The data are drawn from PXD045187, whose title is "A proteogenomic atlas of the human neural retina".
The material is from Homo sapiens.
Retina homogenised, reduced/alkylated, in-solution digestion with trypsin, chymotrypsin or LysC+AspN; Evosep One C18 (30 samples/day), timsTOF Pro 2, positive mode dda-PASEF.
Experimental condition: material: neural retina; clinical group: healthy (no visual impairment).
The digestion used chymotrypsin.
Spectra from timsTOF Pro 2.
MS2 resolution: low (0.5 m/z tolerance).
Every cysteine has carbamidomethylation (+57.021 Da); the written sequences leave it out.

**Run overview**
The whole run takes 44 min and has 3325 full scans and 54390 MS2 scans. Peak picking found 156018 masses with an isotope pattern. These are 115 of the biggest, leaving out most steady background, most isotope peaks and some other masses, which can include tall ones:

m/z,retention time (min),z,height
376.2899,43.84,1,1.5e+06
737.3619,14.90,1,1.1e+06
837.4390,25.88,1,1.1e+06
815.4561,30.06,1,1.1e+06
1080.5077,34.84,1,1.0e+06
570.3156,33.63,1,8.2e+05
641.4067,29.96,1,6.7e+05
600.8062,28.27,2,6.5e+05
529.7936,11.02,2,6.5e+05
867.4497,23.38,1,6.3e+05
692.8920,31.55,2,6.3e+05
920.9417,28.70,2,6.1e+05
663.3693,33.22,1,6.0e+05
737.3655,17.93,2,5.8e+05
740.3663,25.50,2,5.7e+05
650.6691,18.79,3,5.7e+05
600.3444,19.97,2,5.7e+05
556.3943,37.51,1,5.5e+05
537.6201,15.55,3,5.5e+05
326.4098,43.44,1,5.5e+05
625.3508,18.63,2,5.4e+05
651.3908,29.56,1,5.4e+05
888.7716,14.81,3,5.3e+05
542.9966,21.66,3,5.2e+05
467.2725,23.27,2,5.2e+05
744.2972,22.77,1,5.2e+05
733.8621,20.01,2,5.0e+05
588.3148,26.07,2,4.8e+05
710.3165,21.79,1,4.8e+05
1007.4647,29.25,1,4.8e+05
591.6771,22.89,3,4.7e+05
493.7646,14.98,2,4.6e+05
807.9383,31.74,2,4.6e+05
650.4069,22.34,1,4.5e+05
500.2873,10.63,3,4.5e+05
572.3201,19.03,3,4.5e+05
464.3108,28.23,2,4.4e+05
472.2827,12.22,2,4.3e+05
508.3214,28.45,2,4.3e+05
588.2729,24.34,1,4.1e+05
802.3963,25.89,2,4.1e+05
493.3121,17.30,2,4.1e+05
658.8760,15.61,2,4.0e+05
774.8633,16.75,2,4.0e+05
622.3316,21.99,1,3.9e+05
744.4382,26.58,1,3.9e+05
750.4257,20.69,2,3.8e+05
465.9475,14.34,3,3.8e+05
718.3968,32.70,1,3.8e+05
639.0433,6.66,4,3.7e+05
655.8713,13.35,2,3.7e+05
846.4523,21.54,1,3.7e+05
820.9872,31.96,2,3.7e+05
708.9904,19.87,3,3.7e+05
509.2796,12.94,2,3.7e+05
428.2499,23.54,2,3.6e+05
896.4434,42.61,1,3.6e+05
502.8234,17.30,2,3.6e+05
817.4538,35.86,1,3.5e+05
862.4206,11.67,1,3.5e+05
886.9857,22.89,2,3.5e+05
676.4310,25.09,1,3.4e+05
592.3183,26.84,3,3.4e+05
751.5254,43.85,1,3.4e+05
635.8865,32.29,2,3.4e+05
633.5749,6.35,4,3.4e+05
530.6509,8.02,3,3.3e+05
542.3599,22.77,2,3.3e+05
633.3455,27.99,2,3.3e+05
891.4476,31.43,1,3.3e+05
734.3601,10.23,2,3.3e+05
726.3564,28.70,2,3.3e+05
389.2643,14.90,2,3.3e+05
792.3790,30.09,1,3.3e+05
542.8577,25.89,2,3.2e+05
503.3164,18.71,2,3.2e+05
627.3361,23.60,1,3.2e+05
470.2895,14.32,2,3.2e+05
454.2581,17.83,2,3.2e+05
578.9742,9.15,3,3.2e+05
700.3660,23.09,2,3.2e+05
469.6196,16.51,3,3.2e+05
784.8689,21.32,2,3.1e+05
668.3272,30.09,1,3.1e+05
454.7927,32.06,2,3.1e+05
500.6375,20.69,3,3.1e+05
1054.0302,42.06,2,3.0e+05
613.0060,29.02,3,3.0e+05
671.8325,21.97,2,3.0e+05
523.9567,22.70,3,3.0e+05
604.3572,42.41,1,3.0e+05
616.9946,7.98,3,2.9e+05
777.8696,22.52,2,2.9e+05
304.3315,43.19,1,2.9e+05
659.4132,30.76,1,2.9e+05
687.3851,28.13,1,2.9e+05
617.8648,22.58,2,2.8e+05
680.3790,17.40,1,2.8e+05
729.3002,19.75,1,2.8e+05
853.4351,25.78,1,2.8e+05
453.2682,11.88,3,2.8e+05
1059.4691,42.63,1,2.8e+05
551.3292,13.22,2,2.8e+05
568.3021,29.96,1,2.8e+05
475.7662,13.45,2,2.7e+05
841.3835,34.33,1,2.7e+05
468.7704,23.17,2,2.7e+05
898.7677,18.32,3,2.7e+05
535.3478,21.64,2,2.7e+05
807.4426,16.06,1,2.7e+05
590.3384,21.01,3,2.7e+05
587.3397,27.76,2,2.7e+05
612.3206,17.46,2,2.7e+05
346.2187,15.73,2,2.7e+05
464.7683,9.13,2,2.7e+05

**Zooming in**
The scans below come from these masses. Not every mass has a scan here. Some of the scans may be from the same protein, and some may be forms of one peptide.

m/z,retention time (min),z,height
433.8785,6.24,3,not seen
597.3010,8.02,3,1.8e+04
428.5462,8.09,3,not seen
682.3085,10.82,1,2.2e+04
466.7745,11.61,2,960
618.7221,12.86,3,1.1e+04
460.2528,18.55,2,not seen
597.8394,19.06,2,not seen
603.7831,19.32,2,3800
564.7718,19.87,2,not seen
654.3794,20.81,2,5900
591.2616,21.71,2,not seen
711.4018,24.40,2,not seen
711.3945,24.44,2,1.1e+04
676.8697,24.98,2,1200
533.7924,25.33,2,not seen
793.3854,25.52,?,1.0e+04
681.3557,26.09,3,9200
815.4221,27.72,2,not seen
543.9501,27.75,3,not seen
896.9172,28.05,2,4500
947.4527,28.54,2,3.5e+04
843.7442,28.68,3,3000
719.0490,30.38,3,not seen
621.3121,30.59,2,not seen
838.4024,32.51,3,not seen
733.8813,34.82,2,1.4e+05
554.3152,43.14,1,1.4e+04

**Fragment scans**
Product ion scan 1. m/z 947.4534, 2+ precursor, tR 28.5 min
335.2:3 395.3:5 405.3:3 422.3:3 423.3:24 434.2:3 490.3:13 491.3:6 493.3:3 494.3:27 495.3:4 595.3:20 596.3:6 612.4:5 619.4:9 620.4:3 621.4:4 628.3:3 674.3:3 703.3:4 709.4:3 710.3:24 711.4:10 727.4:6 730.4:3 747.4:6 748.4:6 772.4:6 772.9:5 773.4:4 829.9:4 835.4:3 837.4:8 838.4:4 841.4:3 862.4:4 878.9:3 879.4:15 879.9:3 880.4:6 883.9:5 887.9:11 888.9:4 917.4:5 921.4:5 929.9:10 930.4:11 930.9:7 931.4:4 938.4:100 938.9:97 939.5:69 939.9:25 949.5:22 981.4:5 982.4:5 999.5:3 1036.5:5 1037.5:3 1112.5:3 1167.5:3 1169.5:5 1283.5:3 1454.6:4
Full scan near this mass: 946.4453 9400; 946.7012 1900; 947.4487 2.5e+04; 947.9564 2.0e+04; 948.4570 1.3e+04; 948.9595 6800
Call: QPTLATDMGTMQERITT
Probability: 0.99
Other contenders: -
Protein: ATP synthase F(1) complex subunit beta, mitochondrial (ATP5F1B, P06576)
Ions assigned: 422.3 (b4-H2O), 423.3 (b4-NH3), 490.3 (y4), 491.3 (y4 isotope), 493.3 (b5-H2O), 494.3 (b5-NH3), 495.3 (b5-NH3 isotope), 595.3 (b6-NH3), 596.3 (b6-NH3 isotope), 612.4 (b6), 619.4 (y5), 620.4 (y5 isotope), 709.4 (b7-H2O), 710.3 (b7-NH3), 711.4 (b7-NH3 isotope), 727.4 (b7), 730.4 (y6-NH3), 747.4 (y6), 841.4 (b8-NH3), 887.9 (b16++), 938.4 (precursor-H2O++), 999.5 (b10-NH3), 1036.5 (y9), 1037.5 (y9 isotope), 1167.5 (y10), 1454.6 (y13)

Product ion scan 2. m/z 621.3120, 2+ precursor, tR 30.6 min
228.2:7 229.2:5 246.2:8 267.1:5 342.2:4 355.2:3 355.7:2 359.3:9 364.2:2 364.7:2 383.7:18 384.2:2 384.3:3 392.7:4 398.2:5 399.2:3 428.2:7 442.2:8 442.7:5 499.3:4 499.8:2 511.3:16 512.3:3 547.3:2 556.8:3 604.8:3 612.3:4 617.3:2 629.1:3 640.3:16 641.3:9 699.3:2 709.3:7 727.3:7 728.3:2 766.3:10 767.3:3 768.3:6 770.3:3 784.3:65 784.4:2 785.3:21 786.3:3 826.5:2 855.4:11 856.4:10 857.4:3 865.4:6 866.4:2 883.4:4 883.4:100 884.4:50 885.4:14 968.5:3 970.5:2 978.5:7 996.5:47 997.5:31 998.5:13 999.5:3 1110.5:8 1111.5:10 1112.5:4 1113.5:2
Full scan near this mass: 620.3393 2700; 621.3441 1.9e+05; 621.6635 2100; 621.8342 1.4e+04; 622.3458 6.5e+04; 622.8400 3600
Call: HEMIESGVINL
Probability: 0.99
Other contenders: -
Protein: ATP synthase F(1) complex subunit beta, mitochondrial (ATP5F1B, P06576)
Ions assigned: 228.2 (y2-H2O), 246.2 (y2), 267.1 (b2), 342.2 (y3-NH3), 359.3 (y3), 383.7 (b7-H2O++), 398.2 (b3), 511.3 (b4), 512.3 (b4 isotope), 640.3 (b5), 699.3 (a6), 709.3 (b6-H2O), 727.3 (b6), 728.3 (b6 isotope), 766.3 (b7-H2O), 767.3 (b7-H2O isotope), 784.3 (b7), 826.5 (y8-H2O), 855.4 (a8), 865.4 (b8-H2O), 866.4 (b8-H2O isotope), 883.4 (b8), 884.4 (b8 isotope), 968.5 (a9), 978.5 (b9-H2O), 996.5 (b9), 997.5 (b9 isotope), 1110.5 (b10)

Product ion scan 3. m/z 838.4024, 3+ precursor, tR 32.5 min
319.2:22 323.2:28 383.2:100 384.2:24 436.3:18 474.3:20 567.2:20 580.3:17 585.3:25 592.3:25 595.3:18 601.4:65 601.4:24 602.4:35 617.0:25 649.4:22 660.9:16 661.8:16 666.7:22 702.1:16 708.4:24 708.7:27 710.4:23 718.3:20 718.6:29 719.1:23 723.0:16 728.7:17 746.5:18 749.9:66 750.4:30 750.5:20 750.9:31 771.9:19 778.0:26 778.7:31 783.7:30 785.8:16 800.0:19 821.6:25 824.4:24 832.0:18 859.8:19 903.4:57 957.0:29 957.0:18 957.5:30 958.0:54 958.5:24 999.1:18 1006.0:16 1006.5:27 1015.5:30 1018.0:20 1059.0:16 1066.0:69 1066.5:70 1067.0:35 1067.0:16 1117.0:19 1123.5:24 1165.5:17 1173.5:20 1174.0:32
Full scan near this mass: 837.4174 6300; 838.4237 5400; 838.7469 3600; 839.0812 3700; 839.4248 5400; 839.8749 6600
Call: PAVDPLDSTSRIMDPNIVGSEHY
Probability: 0.90
Other contenders: -
Protein: ATP synthase F(1) complex subunit beta, mitochondrial (ATP5F1B, P06576)
Ions assigned: 319.2 (y2), 383.2 (b4), 384.2 (b4 isotope), 592.3 (y5), 708.4 (b7), 749.9 (b14++), 859.8 (y15++), 903.4 (y16++), 1015.5 (y9), 1066.5 (y19++), 1123.5 (y20++), 1173.5 (y21++)

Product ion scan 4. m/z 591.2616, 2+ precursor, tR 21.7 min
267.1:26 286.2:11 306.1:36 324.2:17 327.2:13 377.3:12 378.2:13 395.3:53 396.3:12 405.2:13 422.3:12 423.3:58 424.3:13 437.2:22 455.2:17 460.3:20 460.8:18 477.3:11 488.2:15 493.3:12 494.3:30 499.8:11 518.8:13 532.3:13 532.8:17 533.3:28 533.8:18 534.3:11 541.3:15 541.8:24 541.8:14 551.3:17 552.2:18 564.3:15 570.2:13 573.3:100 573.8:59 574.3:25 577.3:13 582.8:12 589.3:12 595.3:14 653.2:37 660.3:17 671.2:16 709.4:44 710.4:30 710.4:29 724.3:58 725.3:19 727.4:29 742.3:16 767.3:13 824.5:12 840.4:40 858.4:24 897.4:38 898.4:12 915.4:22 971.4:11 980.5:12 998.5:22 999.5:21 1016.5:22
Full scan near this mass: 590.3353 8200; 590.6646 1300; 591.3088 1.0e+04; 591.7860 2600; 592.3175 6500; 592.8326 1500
Against scan 1, the neutral mass is about 712.38 Da lighter. The peaks in common include scan 1's b7. Shifted by that mass: that scan's y9 to 324.2 (y3 here), y10 to 455.2 (y4 here), y13 to 742.3 (y7 here).
Call: QPTLATDMGTM[+15.9949]
Probability: 0.99
Other contenders: -
Protein: ATP synthase F(1) complex subunit beta, mitochondrial (ATP5F1B, P06576)
Ions assigned: 267.1 (y2), 306.1 (y3-H2O), 324.2 (y3), 327.2 (b3), 422.3 (b4-H2O), 423.3 (b4-NH3), 424.3 (b4-NH3 isotope), 437.2 (y4-H2O), 455.2 (y4), 493.3 (b5-H2O), 494.3 (b5-NH3), 552.2 (y5-H2O), 570.2 (y5), 595.3 (b6-NH3), 671.2 (y6), 709.4 (b7-H2O), 727.4 (b7), 742.3 (y7), 840.4 (b8-H2O), 858.4 (b8), 897.4 (b9-H2O), 915.4 (b9), 998.5 (b10-H2O), 1016.5 (b10)

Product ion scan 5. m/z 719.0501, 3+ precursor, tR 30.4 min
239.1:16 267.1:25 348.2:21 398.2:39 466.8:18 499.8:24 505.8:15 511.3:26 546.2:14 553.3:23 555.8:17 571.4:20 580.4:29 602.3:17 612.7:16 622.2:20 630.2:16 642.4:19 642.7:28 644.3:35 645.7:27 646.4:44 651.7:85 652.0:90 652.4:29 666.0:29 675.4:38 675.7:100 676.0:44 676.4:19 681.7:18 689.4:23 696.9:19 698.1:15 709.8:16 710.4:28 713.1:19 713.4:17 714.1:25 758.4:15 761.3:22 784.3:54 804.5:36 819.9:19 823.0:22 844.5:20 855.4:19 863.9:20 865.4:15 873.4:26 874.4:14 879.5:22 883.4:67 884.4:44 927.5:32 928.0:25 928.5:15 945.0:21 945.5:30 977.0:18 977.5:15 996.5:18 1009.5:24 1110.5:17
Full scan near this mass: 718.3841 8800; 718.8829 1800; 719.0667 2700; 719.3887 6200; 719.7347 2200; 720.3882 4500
Relative to scan 2, this peptide measures about 913.52 Da heavier. Recurring here: scan 2's b2, b3, b4, b7, b8, b9 and b10.
Call: HEMIESGVINLKDATSKVAL
Probability: 0.99
Other contenders: -
Protein: ATP synthase F(1) complex subunit beta, mitochondrial (ATP5F1B, P06576)
Ions assigned: 239.1 (a2), 267.1 (b2), 398.2 (b3), 466.8 (y9++), 511.3 (b4), 555.8 (b10++), 580.4 (y11++), 652.0 (b18+++), 675.7 (b19+++), 689.4 (y7), 713.4 (precursor-H2O+++), 758.4 (y15++), 784.3 (b7), 804.5 (y8), 819.9 (b15++), 823.0 (y16++), 865.4 (b8-H2O), 879.5 (y17++), 883.4 (b8), 884.4 (b8 isotope), 927.5 (b17++), 945.5 (y18++), 977.0 (b18++), 996.5 (b9), 1009.5 (y19++), 1110.5 (b10)

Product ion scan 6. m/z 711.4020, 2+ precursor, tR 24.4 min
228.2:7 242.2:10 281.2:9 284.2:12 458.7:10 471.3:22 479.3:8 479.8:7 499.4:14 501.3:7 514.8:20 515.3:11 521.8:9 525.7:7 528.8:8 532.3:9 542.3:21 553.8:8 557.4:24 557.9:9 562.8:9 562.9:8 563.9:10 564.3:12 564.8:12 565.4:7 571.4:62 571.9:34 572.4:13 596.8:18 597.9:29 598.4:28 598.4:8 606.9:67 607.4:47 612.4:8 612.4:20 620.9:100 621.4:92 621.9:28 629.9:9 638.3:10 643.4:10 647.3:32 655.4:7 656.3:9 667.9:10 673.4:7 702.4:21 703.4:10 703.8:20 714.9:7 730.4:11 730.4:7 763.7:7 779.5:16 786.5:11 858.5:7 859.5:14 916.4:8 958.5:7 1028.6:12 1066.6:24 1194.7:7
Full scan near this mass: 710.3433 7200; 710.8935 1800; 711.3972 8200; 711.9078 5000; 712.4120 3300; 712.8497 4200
Call: NLKDATSKVALVY
Probability: 0.99
Other contenders: -
Protein: ATP synthase F(1) complex subunit beta, mitochondrial (ATP5F1B, P06576)
Ions assigned: 228.2 (b2), 281.2 (y2), 471.3 (b4), 479.3 (b9++), 514.8 (b10++), 542.3 (b5), 564.3 (y5), 571.4 (b11++), 597.9 (y11++), 620.9 (b12++), 643.4 (b6), 730.4 (b7), 779.5 (y7), 858.5 (b8), 1028.6 (b10), 1066.6 (y10), 1194.7 (y11)

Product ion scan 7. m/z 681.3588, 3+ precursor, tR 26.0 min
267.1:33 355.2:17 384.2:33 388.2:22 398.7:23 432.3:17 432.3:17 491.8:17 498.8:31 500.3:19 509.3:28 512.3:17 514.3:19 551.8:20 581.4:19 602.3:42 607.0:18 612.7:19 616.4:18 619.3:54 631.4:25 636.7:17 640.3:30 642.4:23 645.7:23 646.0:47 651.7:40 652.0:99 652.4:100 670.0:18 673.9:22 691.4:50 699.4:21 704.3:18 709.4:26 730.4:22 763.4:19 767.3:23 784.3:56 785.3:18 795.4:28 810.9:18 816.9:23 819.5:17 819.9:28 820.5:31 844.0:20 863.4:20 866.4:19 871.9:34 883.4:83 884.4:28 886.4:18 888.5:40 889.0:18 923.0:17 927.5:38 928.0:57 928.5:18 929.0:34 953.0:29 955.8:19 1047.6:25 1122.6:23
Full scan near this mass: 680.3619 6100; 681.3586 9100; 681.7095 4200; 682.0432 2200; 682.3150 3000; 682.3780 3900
Relative to scan 5, this peptide measures about 113.07 Da lighter. Shared peaks include scan 5's b2, b7, b8, b15++, b17++ and b18+++. Moved by the same mass, divided by the ion's charge: that scan's b10++ to 498.8 (b9++ here), y8 to 691.4 (y7 here), y19++ to 953.0 (y18++ here).
Call: HEMIESGVINLKDATSKVA
Probability: 0.99
Other contenders: -
Protein: ATP synthase F(1) complex subunit beta, mitochondrial (ATP5F1B, P06576)
Ions assigned: 267.1 (b2), 498.8 (b9++), 640.3 (b5), 652.0 (b18+++), 691.4 (y7), 709.4 (b6-H2O), 784.3 (b7), 785.3 (b7 isotope), 810.9 (b15-H2O++), 819.5 (y8), 819.9 (b15++), 863.4 (b16++), 883.4 (b8), 884.4 (b8 isotope), 888.5 (y17++), 928.0 (b17++), 953.0 (y18++)

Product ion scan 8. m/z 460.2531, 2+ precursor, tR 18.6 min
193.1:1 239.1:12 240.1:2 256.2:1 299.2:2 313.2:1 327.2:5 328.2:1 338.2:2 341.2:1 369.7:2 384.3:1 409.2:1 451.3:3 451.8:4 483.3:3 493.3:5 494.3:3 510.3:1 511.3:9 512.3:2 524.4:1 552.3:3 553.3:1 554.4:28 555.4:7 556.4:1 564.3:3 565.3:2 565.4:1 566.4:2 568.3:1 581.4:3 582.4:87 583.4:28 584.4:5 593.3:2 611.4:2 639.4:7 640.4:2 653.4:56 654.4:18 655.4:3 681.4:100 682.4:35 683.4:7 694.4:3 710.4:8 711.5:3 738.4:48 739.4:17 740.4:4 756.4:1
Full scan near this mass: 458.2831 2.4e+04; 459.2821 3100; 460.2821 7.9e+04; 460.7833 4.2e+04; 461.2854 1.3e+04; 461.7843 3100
Call: GRIPSAVGY
Probability: 0.99
Other contenders: -
Protein: ATP synthase F(1) complex subunit beta, mitochondrial (ATP5F1B, P06576)
Ions assigned: 239.1 (y2), 327.2 (b3), 338.2 (y3), 451.3 (precursor-H2O++), 483.3 (a5), 493.3 (b5-H2O), 511.3 (b5), 512.3 (b5 isotope), 554.4 (a6), 564.3 (b6-H2O), 582.4 (b6), 583.4 (b6 isotope), 681.4 (b7), 682.4 (b7 isotope), 710.4 (a8), 738.4 (b8), 739.4 (b8 isotope)

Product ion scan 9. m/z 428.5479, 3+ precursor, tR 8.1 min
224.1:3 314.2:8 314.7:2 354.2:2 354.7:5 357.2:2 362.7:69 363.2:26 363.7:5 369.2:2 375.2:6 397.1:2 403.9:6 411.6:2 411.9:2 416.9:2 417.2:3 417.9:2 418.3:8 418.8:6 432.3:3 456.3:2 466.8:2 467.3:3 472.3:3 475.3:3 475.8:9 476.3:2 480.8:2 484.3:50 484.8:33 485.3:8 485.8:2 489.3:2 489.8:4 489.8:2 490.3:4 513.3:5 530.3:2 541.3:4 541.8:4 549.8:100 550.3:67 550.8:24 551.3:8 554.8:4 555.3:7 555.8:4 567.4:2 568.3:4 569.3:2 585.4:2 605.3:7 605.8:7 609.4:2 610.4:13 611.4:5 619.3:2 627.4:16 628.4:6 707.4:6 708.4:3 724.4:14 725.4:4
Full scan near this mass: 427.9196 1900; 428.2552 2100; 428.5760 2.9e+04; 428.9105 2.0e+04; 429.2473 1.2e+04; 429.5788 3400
Call: GQMNEPPGARAR
Probability: 0.99
Other contenders: -
Protein: ATP synthase F(1) complex subunit beta, mitochondrial (ATP5F1B, P06576)
Ions assigned: 314.2 (y6++), 362.7 (y7++), 418.3 (y8-H2O++), 484.3 (y9++), 530.3 (y5), 549.8 (y10++), 610.4 (y6-NH3), 611.4 (y6-NH3 isotope), 627.4 (y6), 628.4 (y6 isotope), 724.4 (y7), 725.4 (y7 isotope)

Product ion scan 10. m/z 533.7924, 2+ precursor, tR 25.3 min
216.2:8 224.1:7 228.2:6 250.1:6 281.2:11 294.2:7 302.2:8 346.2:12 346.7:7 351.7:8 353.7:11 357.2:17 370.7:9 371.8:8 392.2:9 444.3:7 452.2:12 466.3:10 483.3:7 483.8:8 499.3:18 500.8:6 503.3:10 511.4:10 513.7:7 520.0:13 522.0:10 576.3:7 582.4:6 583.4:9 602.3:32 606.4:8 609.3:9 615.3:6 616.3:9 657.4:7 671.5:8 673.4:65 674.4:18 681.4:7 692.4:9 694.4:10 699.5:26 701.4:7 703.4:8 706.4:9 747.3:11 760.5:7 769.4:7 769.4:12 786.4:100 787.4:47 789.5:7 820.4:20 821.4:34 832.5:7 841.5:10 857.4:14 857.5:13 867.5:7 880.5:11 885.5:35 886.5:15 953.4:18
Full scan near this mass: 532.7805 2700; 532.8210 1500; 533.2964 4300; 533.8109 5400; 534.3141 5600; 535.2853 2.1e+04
Relative to scan 6, the neutral mass is about 355.22 Da lighter. Recurring here: that scan's y2. Shifted by that mass: scan 6's b8 to 503.3 (b5 here), b10 to 673.4 (b7 here).
Call: DATSKVALVY
Probability: 0.99
Other contenders: -
Protein: ATP synthase F(1) complex subunit beta, mitochondrial (ATP5F1B, P06576)
Ions assigned: 281.2 (y2), 346.7 (y6++), 357.2 (b4-H2O), 503.3 (b5), 602.3 (b6), 673.4 (b7), 674.4 (b7 isotope), 692.4 (y6), 769.4 (b8-NH3), 786.4 (b8), 787.4 (b8 isotope), 857.5 (a9), 867.5 (b9-H2O), 880.5 (y8), 885.5 (b9), 886.5 (b9 isotope)

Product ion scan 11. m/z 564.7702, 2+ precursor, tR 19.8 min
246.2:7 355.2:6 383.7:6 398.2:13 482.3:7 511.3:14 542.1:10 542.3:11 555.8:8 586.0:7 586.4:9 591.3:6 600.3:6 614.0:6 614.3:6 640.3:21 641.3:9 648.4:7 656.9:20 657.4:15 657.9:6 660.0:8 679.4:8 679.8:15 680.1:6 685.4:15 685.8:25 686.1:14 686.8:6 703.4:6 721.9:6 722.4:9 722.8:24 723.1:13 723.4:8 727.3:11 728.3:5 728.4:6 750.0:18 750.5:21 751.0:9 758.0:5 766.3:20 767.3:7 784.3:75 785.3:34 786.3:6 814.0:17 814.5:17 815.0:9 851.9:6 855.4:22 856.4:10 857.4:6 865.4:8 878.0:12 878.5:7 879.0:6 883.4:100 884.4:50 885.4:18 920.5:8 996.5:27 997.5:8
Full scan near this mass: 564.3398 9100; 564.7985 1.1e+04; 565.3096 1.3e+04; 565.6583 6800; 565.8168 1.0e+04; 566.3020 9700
Relative to scan 2, the neutral mass is about 113.08 Da lighter. Shared peaks include that scan's b3, b4, b5, b6, b7, b8 and b9. Moved by the same mass: that scan's y3 to 246.2 (y2 here).
Call: HEMIESGVIN
Probability: 0.99
Other contenders: -
Protein: ATP synthase F(1) complex subunit beta, mitochondrial (ATP5F1B, P06576)
Ions assigned: 246.2 (y2), 398.2 (b3), 511.3 (b4), 555.8 (precursor-H2O++), 600.3 (y6-H2O), 640.3 (b5), 641.3 (b5 isotope), 727.3 (b6), 728.3 (b6 isotope), 766.3 (b7-H2O), 767.3 (b7-H2O isotope), 784.3 (b7), 785.3 (b7 isotope), 855.4 (a8), 865.4 (b8-H2O), 883.4 (b8), 884.4 (b8 isotope), 996.5 (b9), 997.5 (b9 isotope)

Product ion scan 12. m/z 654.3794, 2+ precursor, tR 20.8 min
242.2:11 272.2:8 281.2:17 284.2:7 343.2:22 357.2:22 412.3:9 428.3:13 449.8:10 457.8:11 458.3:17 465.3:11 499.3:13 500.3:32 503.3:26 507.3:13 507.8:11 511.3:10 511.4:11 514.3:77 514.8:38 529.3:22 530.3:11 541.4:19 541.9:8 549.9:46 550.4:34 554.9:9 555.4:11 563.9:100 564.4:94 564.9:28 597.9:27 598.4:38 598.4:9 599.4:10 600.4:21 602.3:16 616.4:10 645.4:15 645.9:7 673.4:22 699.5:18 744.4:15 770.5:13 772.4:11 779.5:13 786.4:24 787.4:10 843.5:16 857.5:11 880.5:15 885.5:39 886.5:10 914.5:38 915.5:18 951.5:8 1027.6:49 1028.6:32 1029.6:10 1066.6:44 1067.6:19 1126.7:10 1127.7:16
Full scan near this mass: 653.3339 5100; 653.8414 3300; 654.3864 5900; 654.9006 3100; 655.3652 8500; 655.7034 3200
Relative to scan 6, this peptide measures about 114.05 Da lighter. Recurring here: scan 6's y2, y5, y7, y10 and y11++. Moved by the same mass: that scan's b4 to 357.2 (b3 here), b5 to 428.3 (b4 here), b6 to 529.3 (b5 here), b7 to 616.4 (b6 here), b8 to 744.4 (b7 here).
Call: LKDATSKVALVY
Probability: 0.99
Other contenders: -
Protein: ATP synthase F(1) complex subunit beta, mitochondrial (ATP5F1B, P06576)
Ions assigned: 242.2 (b2), 281.2 (y2), 357.2 (b3), 428.3 (b4), 465.3 (y4), 511.4 (b5-H2O), 514.3 (b10++), 529.3 (b5), 563.9 (b11++), 564.4 (y5), 597.9 (y11++), 616.4 (b6), 645.4 (precursor-H2O++), 744.4 (b7), 779.5 (y7), 843.5 (b8), 880.5 (y8), 914.5 (b9), 915.5 (b9 isotope), 951.5 (y9), 1027.6 (b10), 1028.6 (b10 isotope), 1066.6 (y10), 1067.6 (y10 isotope), 1126.7 (b11)

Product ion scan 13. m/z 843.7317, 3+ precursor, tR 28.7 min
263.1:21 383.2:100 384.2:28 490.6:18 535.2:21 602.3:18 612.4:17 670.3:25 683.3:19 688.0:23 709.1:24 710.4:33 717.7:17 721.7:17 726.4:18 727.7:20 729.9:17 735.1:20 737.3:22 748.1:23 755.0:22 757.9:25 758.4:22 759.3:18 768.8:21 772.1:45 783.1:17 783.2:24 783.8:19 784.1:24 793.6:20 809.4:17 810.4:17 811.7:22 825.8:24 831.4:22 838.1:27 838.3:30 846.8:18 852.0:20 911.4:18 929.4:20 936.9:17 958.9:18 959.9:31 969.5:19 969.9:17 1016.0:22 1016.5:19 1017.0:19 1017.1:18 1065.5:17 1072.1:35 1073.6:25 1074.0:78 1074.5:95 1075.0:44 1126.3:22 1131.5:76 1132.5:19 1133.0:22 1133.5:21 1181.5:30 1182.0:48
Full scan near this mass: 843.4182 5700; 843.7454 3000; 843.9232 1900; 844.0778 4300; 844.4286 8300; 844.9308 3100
Compared with scan 3, this peptide measures about 15.99 Da heavier. Recurring here: that scan's b4. Moved by the same mass, divided by the ion's charge: scan 3's b14++ to 757.9, y19++ to 1074.5, y20++ to 1131.5, y21++ to 1181.5.
Call: PAVDPLDSTSRIM[+15.9949]DPNIVGSEHY
Probability: 0.85
Other contenders: -
Protein: ATP synthase F(1) complex subunit beta, mitochondrial (ATP5F1B, P06576)
Ions assigned: 383.2 (b4), 384.2 (b4 isotope), 535.2 (y4), 757.9 (b14++), 838.1 (precursor-H2O+++), 1074.5 (y19++), 1131.5 (y20++), 1181.5 (y21++)

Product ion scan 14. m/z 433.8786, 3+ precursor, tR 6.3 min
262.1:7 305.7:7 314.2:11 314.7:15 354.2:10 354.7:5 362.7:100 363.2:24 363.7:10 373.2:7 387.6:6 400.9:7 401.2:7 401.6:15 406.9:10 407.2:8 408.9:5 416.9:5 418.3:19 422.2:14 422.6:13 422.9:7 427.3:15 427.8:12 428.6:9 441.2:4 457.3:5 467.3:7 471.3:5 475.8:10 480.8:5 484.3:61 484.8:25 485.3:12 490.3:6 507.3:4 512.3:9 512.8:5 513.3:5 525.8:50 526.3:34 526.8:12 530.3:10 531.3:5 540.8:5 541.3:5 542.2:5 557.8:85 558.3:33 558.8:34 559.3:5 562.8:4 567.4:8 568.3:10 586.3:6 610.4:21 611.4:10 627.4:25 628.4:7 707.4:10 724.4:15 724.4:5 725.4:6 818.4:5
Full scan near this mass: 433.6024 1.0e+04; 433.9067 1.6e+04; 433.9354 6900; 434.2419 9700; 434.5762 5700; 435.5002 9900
Against scan 9, this peptide measures about 15.99 Da heavier. Recurring here: that scan's y5, y6, y6++, y7, y7++ and y9++. Shifted by that mass, divided by the ion's charge: that scan's y10++ to 557.8.
Call: GQM[+15.9949]NEPPGARAR
Probability: 0.99
Other contenders: -
Protein: ATP synthase F(1) complex subunit beta, mitochondrial (ATP5F1B, P06576)
Ions assigned: 314.2 (y6++), 362.7 (y7++), 427.3 (y8++), 484.3 (y9++), 512.3 (y5-H2O), 530.3 (y5), 557.8 (y10++), 627.4 (y6), 628.4 (y6 isotope), 724.4 (y7)

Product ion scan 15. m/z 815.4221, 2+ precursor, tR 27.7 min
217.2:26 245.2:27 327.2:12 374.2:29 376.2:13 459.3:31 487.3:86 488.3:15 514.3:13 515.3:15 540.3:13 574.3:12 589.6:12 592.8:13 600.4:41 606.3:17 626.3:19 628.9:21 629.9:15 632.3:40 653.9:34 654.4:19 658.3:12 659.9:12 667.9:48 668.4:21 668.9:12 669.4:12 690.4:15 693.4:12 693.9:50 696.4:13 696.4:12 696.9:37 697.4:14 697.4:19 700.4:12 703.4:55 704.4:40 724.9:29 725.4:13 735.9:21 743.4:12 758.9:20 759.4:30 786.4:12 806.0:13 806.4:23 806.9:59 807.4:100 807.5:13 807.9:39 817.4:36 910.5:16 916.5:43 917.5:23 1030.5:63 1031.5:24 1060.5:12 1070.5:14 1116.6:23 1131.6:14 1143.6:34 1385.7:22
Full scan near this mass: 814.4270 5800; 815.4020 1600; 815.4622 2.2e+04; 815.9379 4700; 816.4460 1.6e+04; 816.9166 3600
Call: IMELINNVAKAHGGY
Probability: 0.99
Other contenders: -
Protein: ATP synthase F(1) complex subunit beta, mitochondrial (ATP5F1B, P06576)
Ions assigned: 217.2 (a2), 245.2 (b2), 374.2 (b3), 487.3 (b4), 488.3 (b4 isotope), 600.4 (b5), 628.9 (y12++), 632.3 (y6), 667.9 (b12++), 693.4 (y13++), 696.4 (b6-H2O), 697.4 (b6-NH3), 703.4 (y7), 724.9 (b14++), 758.9 (y14++), 806.4 (precursor-H2O++), 910.5 (b8-NH3), 916.5 (y9), 917.5 (y9 isotope), 1030.5 (y10), 1031.5 (y10 isotope), 1143.6 (y11), 1385.7 (y13)

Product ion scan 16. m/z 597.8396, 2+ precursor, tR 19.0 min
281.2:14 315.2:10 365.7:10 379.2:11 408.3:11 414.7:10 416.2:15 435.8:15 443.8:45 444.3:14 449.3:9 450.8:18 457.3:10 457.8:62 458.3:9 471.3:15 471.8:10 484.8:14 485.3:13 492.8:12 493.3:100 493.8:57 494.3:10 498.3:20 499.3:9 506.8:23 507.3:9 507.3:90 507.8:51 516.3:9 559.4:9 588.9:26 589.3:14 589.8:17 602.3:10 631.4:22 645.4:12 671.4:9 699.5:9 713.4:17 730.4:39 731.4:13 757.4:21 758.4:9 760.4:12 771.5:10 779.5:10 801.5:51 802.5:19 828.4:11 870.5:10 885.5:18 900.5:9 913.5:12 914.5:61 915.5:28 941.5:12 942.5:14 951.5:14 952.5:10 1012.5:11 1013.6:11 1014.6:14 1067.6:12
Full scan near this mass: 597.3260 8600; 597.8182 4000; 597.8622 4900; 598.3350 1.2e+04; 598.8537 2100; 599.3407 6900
Relative to scan 12, this peptide measures about 113.08 Da lighter. Shared peaks include that scan's y2, y7 and y9. Moved by the same mass: that scan's b4 to 315.2 (b3 here), b5 to 416.2 (b4 here), b7 to 631.4 (b6 here), b8 to 730.4 (b7 here), b9 to 801.5 (b8 here).
Call: KDATSKVALVY
Probability: 0.99
Other contenders: -
Protein: ATP synthase F(1) complex subunit beta, mitochondrial (ATP5F1B, P06576)
Ions assigned: 281.2 (y2), 315.2 (b3), 416.2 (b4), 457.8 (b9++), 485.3 (b5-H2O), 507.3 (b10++), 588.9 (precursor-H2O++), 631.4 (b6), 713.4 (b7-NH3), 730.4 (b7), 731.4 (b7 isotope), 779.5 (y7), 801.5 (b8), 802.5 (b8 isotope), 914.5 (b9), 915.5 (b9 isotope), 951.5 (y9), 952.5 (y9 isotope), 1013.6 (b10)

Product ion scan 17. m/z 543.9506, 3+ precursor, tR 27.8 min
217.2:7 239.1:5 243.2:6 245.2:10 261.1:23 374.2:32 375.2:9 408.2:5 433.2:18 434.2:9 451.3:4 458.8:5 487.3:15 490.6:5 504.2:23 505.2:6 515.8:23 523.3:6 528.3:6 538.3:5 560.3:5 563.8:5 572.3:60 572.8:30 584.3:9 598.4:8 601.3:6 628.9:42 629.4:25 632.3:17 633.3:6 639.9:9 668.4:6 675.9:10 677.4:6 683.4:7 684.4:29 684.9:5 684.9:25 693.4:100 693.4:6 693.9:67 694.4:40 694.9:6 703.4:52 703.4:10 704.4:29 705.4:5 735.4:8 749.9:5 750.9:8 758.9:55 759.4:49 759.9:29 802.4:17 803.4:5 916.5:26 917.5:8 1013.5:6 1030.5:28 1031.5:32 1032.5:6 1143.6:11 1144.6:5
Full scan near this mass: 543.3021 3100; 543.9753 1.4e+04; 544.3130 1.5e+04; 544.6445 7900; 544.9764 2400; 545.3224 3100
Same neutral mass as scan 15, in a different charge state and at about the same time. Recurring here: scan 15's y6, y7, y9, y10, y11, y12++, y13++ and y14++.
Call: IMELINNVAKAHGGY
Probability: 0.99
Other contenders: -
Protein: ATP synthase F(1) complex subunit beta, mitochondrial (ATP5F1B, P06576)
Ions assigned: 239.1 (y2), 245.2 (b2), 374.2 (b3), 375.2 (b3 isotope), 433.2 (y4), 458.8 (y9++), 487.3 (b4), 504.2 (y5), 505.2 (y5 isotope), 515.8 (y10++), 572.3 (y11++), 628.9 (y12++), 632.3 (y6), 633.3 (y6 isotope), 668.4 (b12++), 684.4 (y13-H2O++), 693.4 (y13++), 703.4 (y7), 749.9 (y14-H2O++), 758.9 (y14++), 802.4 (y8), 803.4 (y8 isotope), 916.5 (y9), 917.5 (y9 isotope), 1013.5 (y10-NH3), 1030.5 (y10), 1143.6 (y11), 1144.6 (y11 isotope)

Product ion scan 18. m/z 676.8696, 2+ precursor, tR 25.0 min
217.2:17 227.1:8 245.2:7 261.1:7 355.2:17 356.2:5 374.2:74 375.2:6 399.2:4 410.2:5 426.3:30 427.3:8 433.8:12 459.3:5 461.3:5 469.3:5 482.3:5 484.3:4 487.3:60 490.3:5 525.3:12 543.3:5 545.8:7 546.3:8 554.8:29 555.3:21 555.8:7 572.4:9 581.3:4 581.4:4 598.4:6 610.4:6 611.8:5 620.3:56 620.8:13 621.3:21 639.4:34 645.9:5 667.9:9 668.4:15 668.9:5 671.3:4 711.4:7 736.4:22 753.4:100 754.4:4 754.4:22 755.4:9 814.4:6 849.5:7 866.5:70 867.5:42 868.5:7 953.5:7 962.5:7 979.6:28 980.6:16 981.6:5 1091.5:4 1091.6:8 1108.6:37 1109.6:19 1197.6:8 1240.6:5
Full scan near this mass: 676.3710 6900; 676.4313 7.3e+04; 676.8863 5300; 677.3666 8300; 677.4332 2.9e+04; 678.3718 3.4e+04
Compared with scan 15, this peptide measures about 277.11 Da lighter. The peaks in common include that scan's b2, b3 and b4. Moved by the same mass: scan 15's y6 to 355.2 (y3 here), y7 to 426.3 (y4 here), y9 to 639.4 (y6 here), y10 to 753.4 (y7 here), y11 to 866.5 (y8 here).
Call: IMELINNVAKAH
Probability: 0.99
Other contenders: -
Protein: ATP synthase F(1) complex subunit beta, mitochondrial (ATP5F1B, P06576)
Ions assigned: 217.2 (a2), 227.1 (y2 or b2-H2O), 245.2 (b2), 355.2 (y3), 374.2 (b3), 375.2 (b3 isotope), 426.3 (y4), 427.3 (y4 isotope), 433.8 (y8++), 459.3 (a4), 469.3 (b4-H2O), 487.3 (b4), 490.3 (y9++), 525.3 (y5), 554.8 (y10++ or b10-H2O++), 572.4 (a5), 620.3 (y11++), 639.4 (y6), 667.9 (precursor-H2O++), 736.4 (y7-NH3), 753.4 (y7), 754.4 (y7 isotope), 849.5 (y8-NH3), 866.5 (y8), 867.5 (y8 isotope), 962.5 (y9-NH3), 979.6 (y9), 1091.6 (y10-NH3), 1108.6 (y10), 1197.6 (b11)

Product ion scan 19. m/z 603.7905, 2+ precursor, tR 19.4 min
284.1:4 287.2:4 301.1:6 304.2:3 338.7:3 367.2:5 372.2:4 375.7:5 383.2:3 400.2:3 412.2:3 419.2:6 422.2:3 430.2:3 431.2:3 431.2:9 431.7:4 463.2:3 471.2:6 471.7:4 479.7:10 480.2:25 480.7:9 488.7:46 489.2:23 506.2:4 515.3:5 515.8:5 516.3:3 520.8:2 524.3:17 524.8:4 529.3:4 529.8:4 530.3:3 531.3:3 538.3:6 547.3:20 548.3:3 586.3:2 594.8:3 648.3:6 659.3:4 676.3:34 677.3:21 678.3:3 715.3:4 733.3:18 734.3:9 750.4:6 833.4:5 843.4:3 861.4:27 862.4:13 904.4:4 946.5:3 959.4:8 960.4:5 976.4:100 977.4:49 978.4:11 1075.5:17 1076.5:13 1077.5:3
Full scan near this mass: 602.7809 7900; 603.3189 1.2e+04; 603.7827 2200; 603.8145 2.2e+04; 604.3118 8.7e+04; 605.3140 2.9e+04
Call: FRDQEGQDVL
Probability: 0.99
Other contenders: -
Protein: ATP synthase F(1) complex subunit beta, mitochondrial (ATP5F1B, P06576)
Ions assigned: 287.2 (b2-NH3), 304.2 (b2), 419.2 (b3), 431.2 (b7++), 488.7 (b8++), 529.3 (b4-H2O), 547.3 (b4), 548.3 (b4 isotope), 594.8 (precursor-H2O++), 648.3 (a5), 659.3 (b5-NH3), 676.3 (b5), 715.3 (b6-H2O), 733.3 (b6), 734.3 (b6 isotope), 833.4 (a7), 843.4 (b7-H2O), 861.4 (b7), 862.4 (b7 isotope), 959.4 (b8-NH3), 960.4 (b8-NH3 isotope), 976.4 (b8), 977.4 (b8 isotope), 1075.5 (b9), 1076.5 (b9 isotope)

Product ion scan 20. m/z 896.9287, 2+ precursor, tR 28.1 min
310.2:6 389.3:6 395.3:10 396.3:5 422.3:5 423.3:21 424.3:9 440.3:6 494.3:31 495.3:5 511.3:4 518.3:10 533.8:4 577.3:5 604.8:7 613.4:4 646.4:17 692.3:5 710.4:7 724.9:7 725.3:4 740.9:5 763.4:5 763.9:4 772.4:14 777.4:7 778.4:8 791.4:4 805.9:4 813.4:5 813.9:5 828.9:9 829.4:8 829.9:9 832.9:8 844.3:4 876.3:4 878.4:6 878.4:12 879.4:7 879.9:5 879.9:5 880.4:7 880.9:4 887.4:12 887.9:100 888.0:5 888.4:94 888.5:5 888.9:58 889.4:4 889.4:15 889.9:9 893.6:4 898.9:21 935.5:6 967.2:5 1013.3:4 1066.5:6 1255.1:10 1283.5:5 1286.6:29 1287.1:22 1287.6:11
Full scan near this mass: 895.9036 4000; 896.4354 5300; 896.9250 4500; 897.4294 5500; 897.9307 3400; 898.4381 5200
Compared with scan 1, this peptide measures about 101.05 Da lighter. Shifted by that mass: that scan's b6 to 511.3 (b5 here), y4 to 389.3 (y3 here), y5 to 518.3 (y4 here), y6 to 646.4 (y5 here), y9 to 935.5 (y8 here).
Call: QPTLATDMGTMQERIT
Probability: 0.99
Other contenders: -
Protein: ATP synthase F(1) complex subunit beta, mitochondrial (ATP5F1B, P06576)
Ions assigned: 310.2 (b3-NH3), 389.3 (y3), 422.3 (b4-H2O), 423.3 (b4-NH3), 440.3 (b4), 494.3 (b5-NH3), 495.3 (b5-NH3 isotope), 511.3 (b5), 518.3 (y4), 533.8 (y9++), 646.4 (y5), 710.4 (b7-NH3), 777.4 (y6), 832.9 (y15++), 878.4 (y7), 879.4 (y7 isotope), 887.9 (precursor-H2O++), 935.5 (y8), 1066.5 (y9)

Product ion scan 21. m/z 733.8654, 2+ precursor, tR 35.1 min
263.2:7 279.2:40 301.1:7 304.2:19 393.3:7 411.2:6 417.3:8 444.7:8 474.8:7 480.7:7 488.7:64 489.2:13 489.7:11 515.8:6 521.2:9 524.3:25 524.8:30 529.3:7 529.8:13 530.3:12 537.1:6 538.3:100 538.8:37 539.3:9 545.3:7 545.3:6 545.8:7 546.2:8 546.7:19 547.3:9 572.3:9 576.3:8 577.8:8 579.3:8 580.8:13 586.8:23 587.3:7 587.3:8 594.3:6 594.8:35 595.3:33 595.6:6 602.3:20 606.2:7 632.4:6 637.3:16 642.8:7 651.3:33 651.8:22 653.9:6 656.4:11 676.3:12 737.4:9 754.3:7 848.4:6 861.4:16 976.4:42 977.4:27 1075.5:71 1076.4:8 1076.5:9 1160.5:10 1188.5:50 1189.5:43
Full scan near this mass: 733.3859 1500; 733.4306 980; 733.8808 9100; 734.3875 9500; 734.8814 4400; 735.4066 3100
Against scan 19, the neutral mass is about 260.15 Da heavier. Recurring here: scan 19's b2, b4, b5, b7, b8, b8++ and b9.
Call: FRDQEGQDVLLF
Probability: 0.98
Other contenders: -
Protein: ATP synthase F(1) complex subunit beta, mitochondrial (ATP5F1B, P06576)
Ions assigned: 279.2 (y2), 304.2 (b2), 488.7 (b8++), 529.3 (b4-H2O), 530.3 (b4-NH3), 538.3 (b9++), 547.3 (b4), 594.8 (b10++), 651.3 (b11++ or y11-H2O++), 676.3 (b5), 861.4 (b7), 976.4 (b8), 977.4 (b8 isotope), 1075.5 (b9), 1076.4 (b9 isotope), 1160.5 (a10), 1188.5 (b10), 1189.5 (b10 isotope)

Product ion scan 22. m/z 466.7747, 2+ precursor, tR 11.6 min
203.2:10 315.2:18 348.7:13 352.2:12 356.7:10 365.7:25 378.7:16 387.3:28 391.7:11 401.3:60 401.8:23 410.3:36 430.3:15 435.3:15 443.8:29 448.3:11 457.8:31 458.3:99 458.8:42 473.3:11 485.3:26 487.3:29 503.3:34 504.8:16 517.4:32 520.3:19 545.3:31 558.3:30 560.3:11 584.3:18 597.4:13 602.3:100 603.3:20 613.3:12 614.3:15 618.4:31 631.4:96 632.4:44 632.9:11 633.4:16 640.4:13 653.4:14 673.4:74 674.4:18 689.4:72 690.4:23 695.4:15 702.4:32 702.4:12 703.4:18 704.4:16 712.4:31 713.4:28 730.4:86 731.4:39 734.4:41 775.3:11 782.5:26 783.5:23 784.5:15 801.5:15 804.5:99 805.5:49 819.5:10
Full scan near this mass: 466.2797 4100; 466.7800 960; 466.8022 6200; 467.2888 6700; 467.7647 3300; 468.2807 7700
Against scan 16, this peptide measures about 262.13 Da lighter. Recurring here: scan 16's b3, b6, b7 and b8. Moved by the same mass: that scan's y7 to 517.4 (y5 here), y9 to 689.4 (y7 here).
Call: KDATSKVAL
Probability: 0.99
Other contenders: -
Protein: ATP synthase F(1) complex subunit beta, mitochondrial (ATP5F1B, P06576)
Ions assigned: 203.2 (y2), 315.2 (b3), 401.3 (b8++), 430.3 (y4), 457.8 (precursor-H2O++), 485.3 (b5-H2O), 503.3 (b5), 517.4 (y5), 613.3 (b6-H2O), 614.3 (b6-NH3), 618.4 (y6), 631.4 (b6), 632.4 (b6 isotope), 689.4 (y7), 690.4 (y7 isotope), 712.4 (b7-H2O), 730.4 (b7), 731.4 (b7 isotope), 801.5 (b8), 804.5 (y8), 805.5 (y8 isotope)

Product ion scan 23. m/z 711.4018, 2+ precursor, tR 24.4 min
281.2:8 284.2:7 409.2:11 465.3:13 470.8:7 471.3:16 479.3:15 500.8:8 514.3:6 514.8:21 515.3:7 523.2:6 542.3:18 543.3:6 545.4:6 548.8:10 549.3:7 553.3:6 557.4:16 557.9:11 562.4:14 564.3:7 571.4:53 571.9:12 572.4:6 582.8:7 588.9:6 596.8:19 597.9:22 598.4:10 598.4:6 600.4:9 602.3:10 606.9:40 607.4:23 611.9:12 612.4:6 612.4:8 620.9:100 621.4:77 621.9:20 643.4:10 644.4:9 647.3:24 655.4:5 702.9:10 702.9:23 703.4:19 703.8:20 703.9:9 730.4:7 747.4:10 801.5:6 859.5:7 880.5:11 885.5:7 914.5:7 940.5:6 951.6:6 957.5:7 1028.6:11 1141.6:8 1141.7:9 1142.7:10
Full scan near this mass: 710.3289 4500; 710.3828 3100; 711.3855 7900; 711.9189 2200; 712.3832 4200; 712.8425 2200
Same precursor as scan 6 and at about the same time. The peaks in common include scan 6's b9++, b10, b10++, b11++, b12++, y2, y5 and y11++.
Call: NLKDATSKVALVY
Probability: 0.99
Other contenders: -
Protein: ATP synthase F(1) complex subunit beta, mitochondrial (ATP5F1B, P06576)
Ions assigned: 281.2 (y2), 465.3 (y4), 471.3 (b4), 479.3 (b9++), 514.3 (a5), 514.8 (b10++), 542.3 (b5), 543.3 (b5 isotope), 564.3 (y5), 571.4 (b11++), 588.9 (y11-H2O++), 597.9 (y11++), 620.9 (b12++), 643.4 (b6), 730.4 (b7), 880.5 (y8), 940.5 (b9-NH3), 951.6 (y9), 957.5 (b9), 1028.6 (b10), 1141.7 (b11)

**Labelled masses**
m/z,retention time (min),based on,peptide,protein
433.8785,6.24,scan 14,GQM[+15.9949]NEPPGARAR,ATP5F1B
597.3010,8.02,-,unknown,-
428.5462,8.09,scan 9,GQMNEPPGARAR,ATP5F1B
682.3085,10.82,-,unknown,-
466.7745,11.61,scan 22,KDATSKVAL,ATP5F1B
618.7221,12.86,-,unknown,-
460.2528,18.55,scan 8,GRIPSAVGY,ATP5F1B
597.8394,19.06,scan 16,KDATSKVALVY,ATP5F1B
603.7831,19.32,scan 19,FRDQEGQDVL,ATP5F1B
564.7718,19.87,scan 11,HEMIESGVIN,ATP5F1B
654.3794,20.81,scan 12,LKDATSKVALVY,ATP5F1B
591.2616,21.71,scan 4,QPTLATDMGTM[+15.9949],ATP5F1B
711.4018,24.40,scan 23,NLKDATSKVALVY,ATP5F1B
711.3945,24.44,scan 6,NLKDATSKVALVY,ATP5F1B
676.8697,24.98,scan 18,IMELINNVAKAH,ATP5F1B
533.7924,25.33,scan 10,DATSKVALVY,ATP5F1B
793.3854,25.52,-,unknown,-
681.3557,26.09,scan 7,HEMIESGVINLKDATSKVA,ATP5F1B
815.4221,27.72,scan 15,IMELINNVAKAHGGY,ATP5F1B
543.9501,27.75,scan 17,IMELINNVAKAHGGY,ATP5F1B
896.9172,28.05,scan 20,QPTLATDMGTMQERIT,ATP5F1B
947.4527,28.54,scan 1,QPTLATDMGTMQERITT,ATP5F1B
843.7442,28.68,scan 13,PAVDPLDSTSRIM[+15.9949]DPNIVGSEHY,ATP5F1B
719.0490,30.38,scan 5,HEMIESGVINLKDATSKVAL,ATP5F1B
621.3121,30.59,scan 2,HEMIESGVINL,ATP5F1B
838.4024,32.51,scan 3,PAVDPLDSTSRIMDPNIVGSEHY,ATP5F1B
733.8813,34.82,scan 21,FRDQEGQDVLLF,ATP5F1B
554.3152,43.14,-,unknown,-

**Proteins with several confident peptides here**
- Scans 1, 2, 3, 4, 5, 6, 7, 8, 9, 10, 11, 12, 13, 14, 15, 16, 17, 18, 19, 20, 21, 22 and 23: 19 peptides of ATP synthase F(1) complex subunit beta, mitochondrial (ATP5F1B, P06576). These scans cover residues 216-230, 248-281, 293-304, 323-348 and 396-418 of its 529 residues.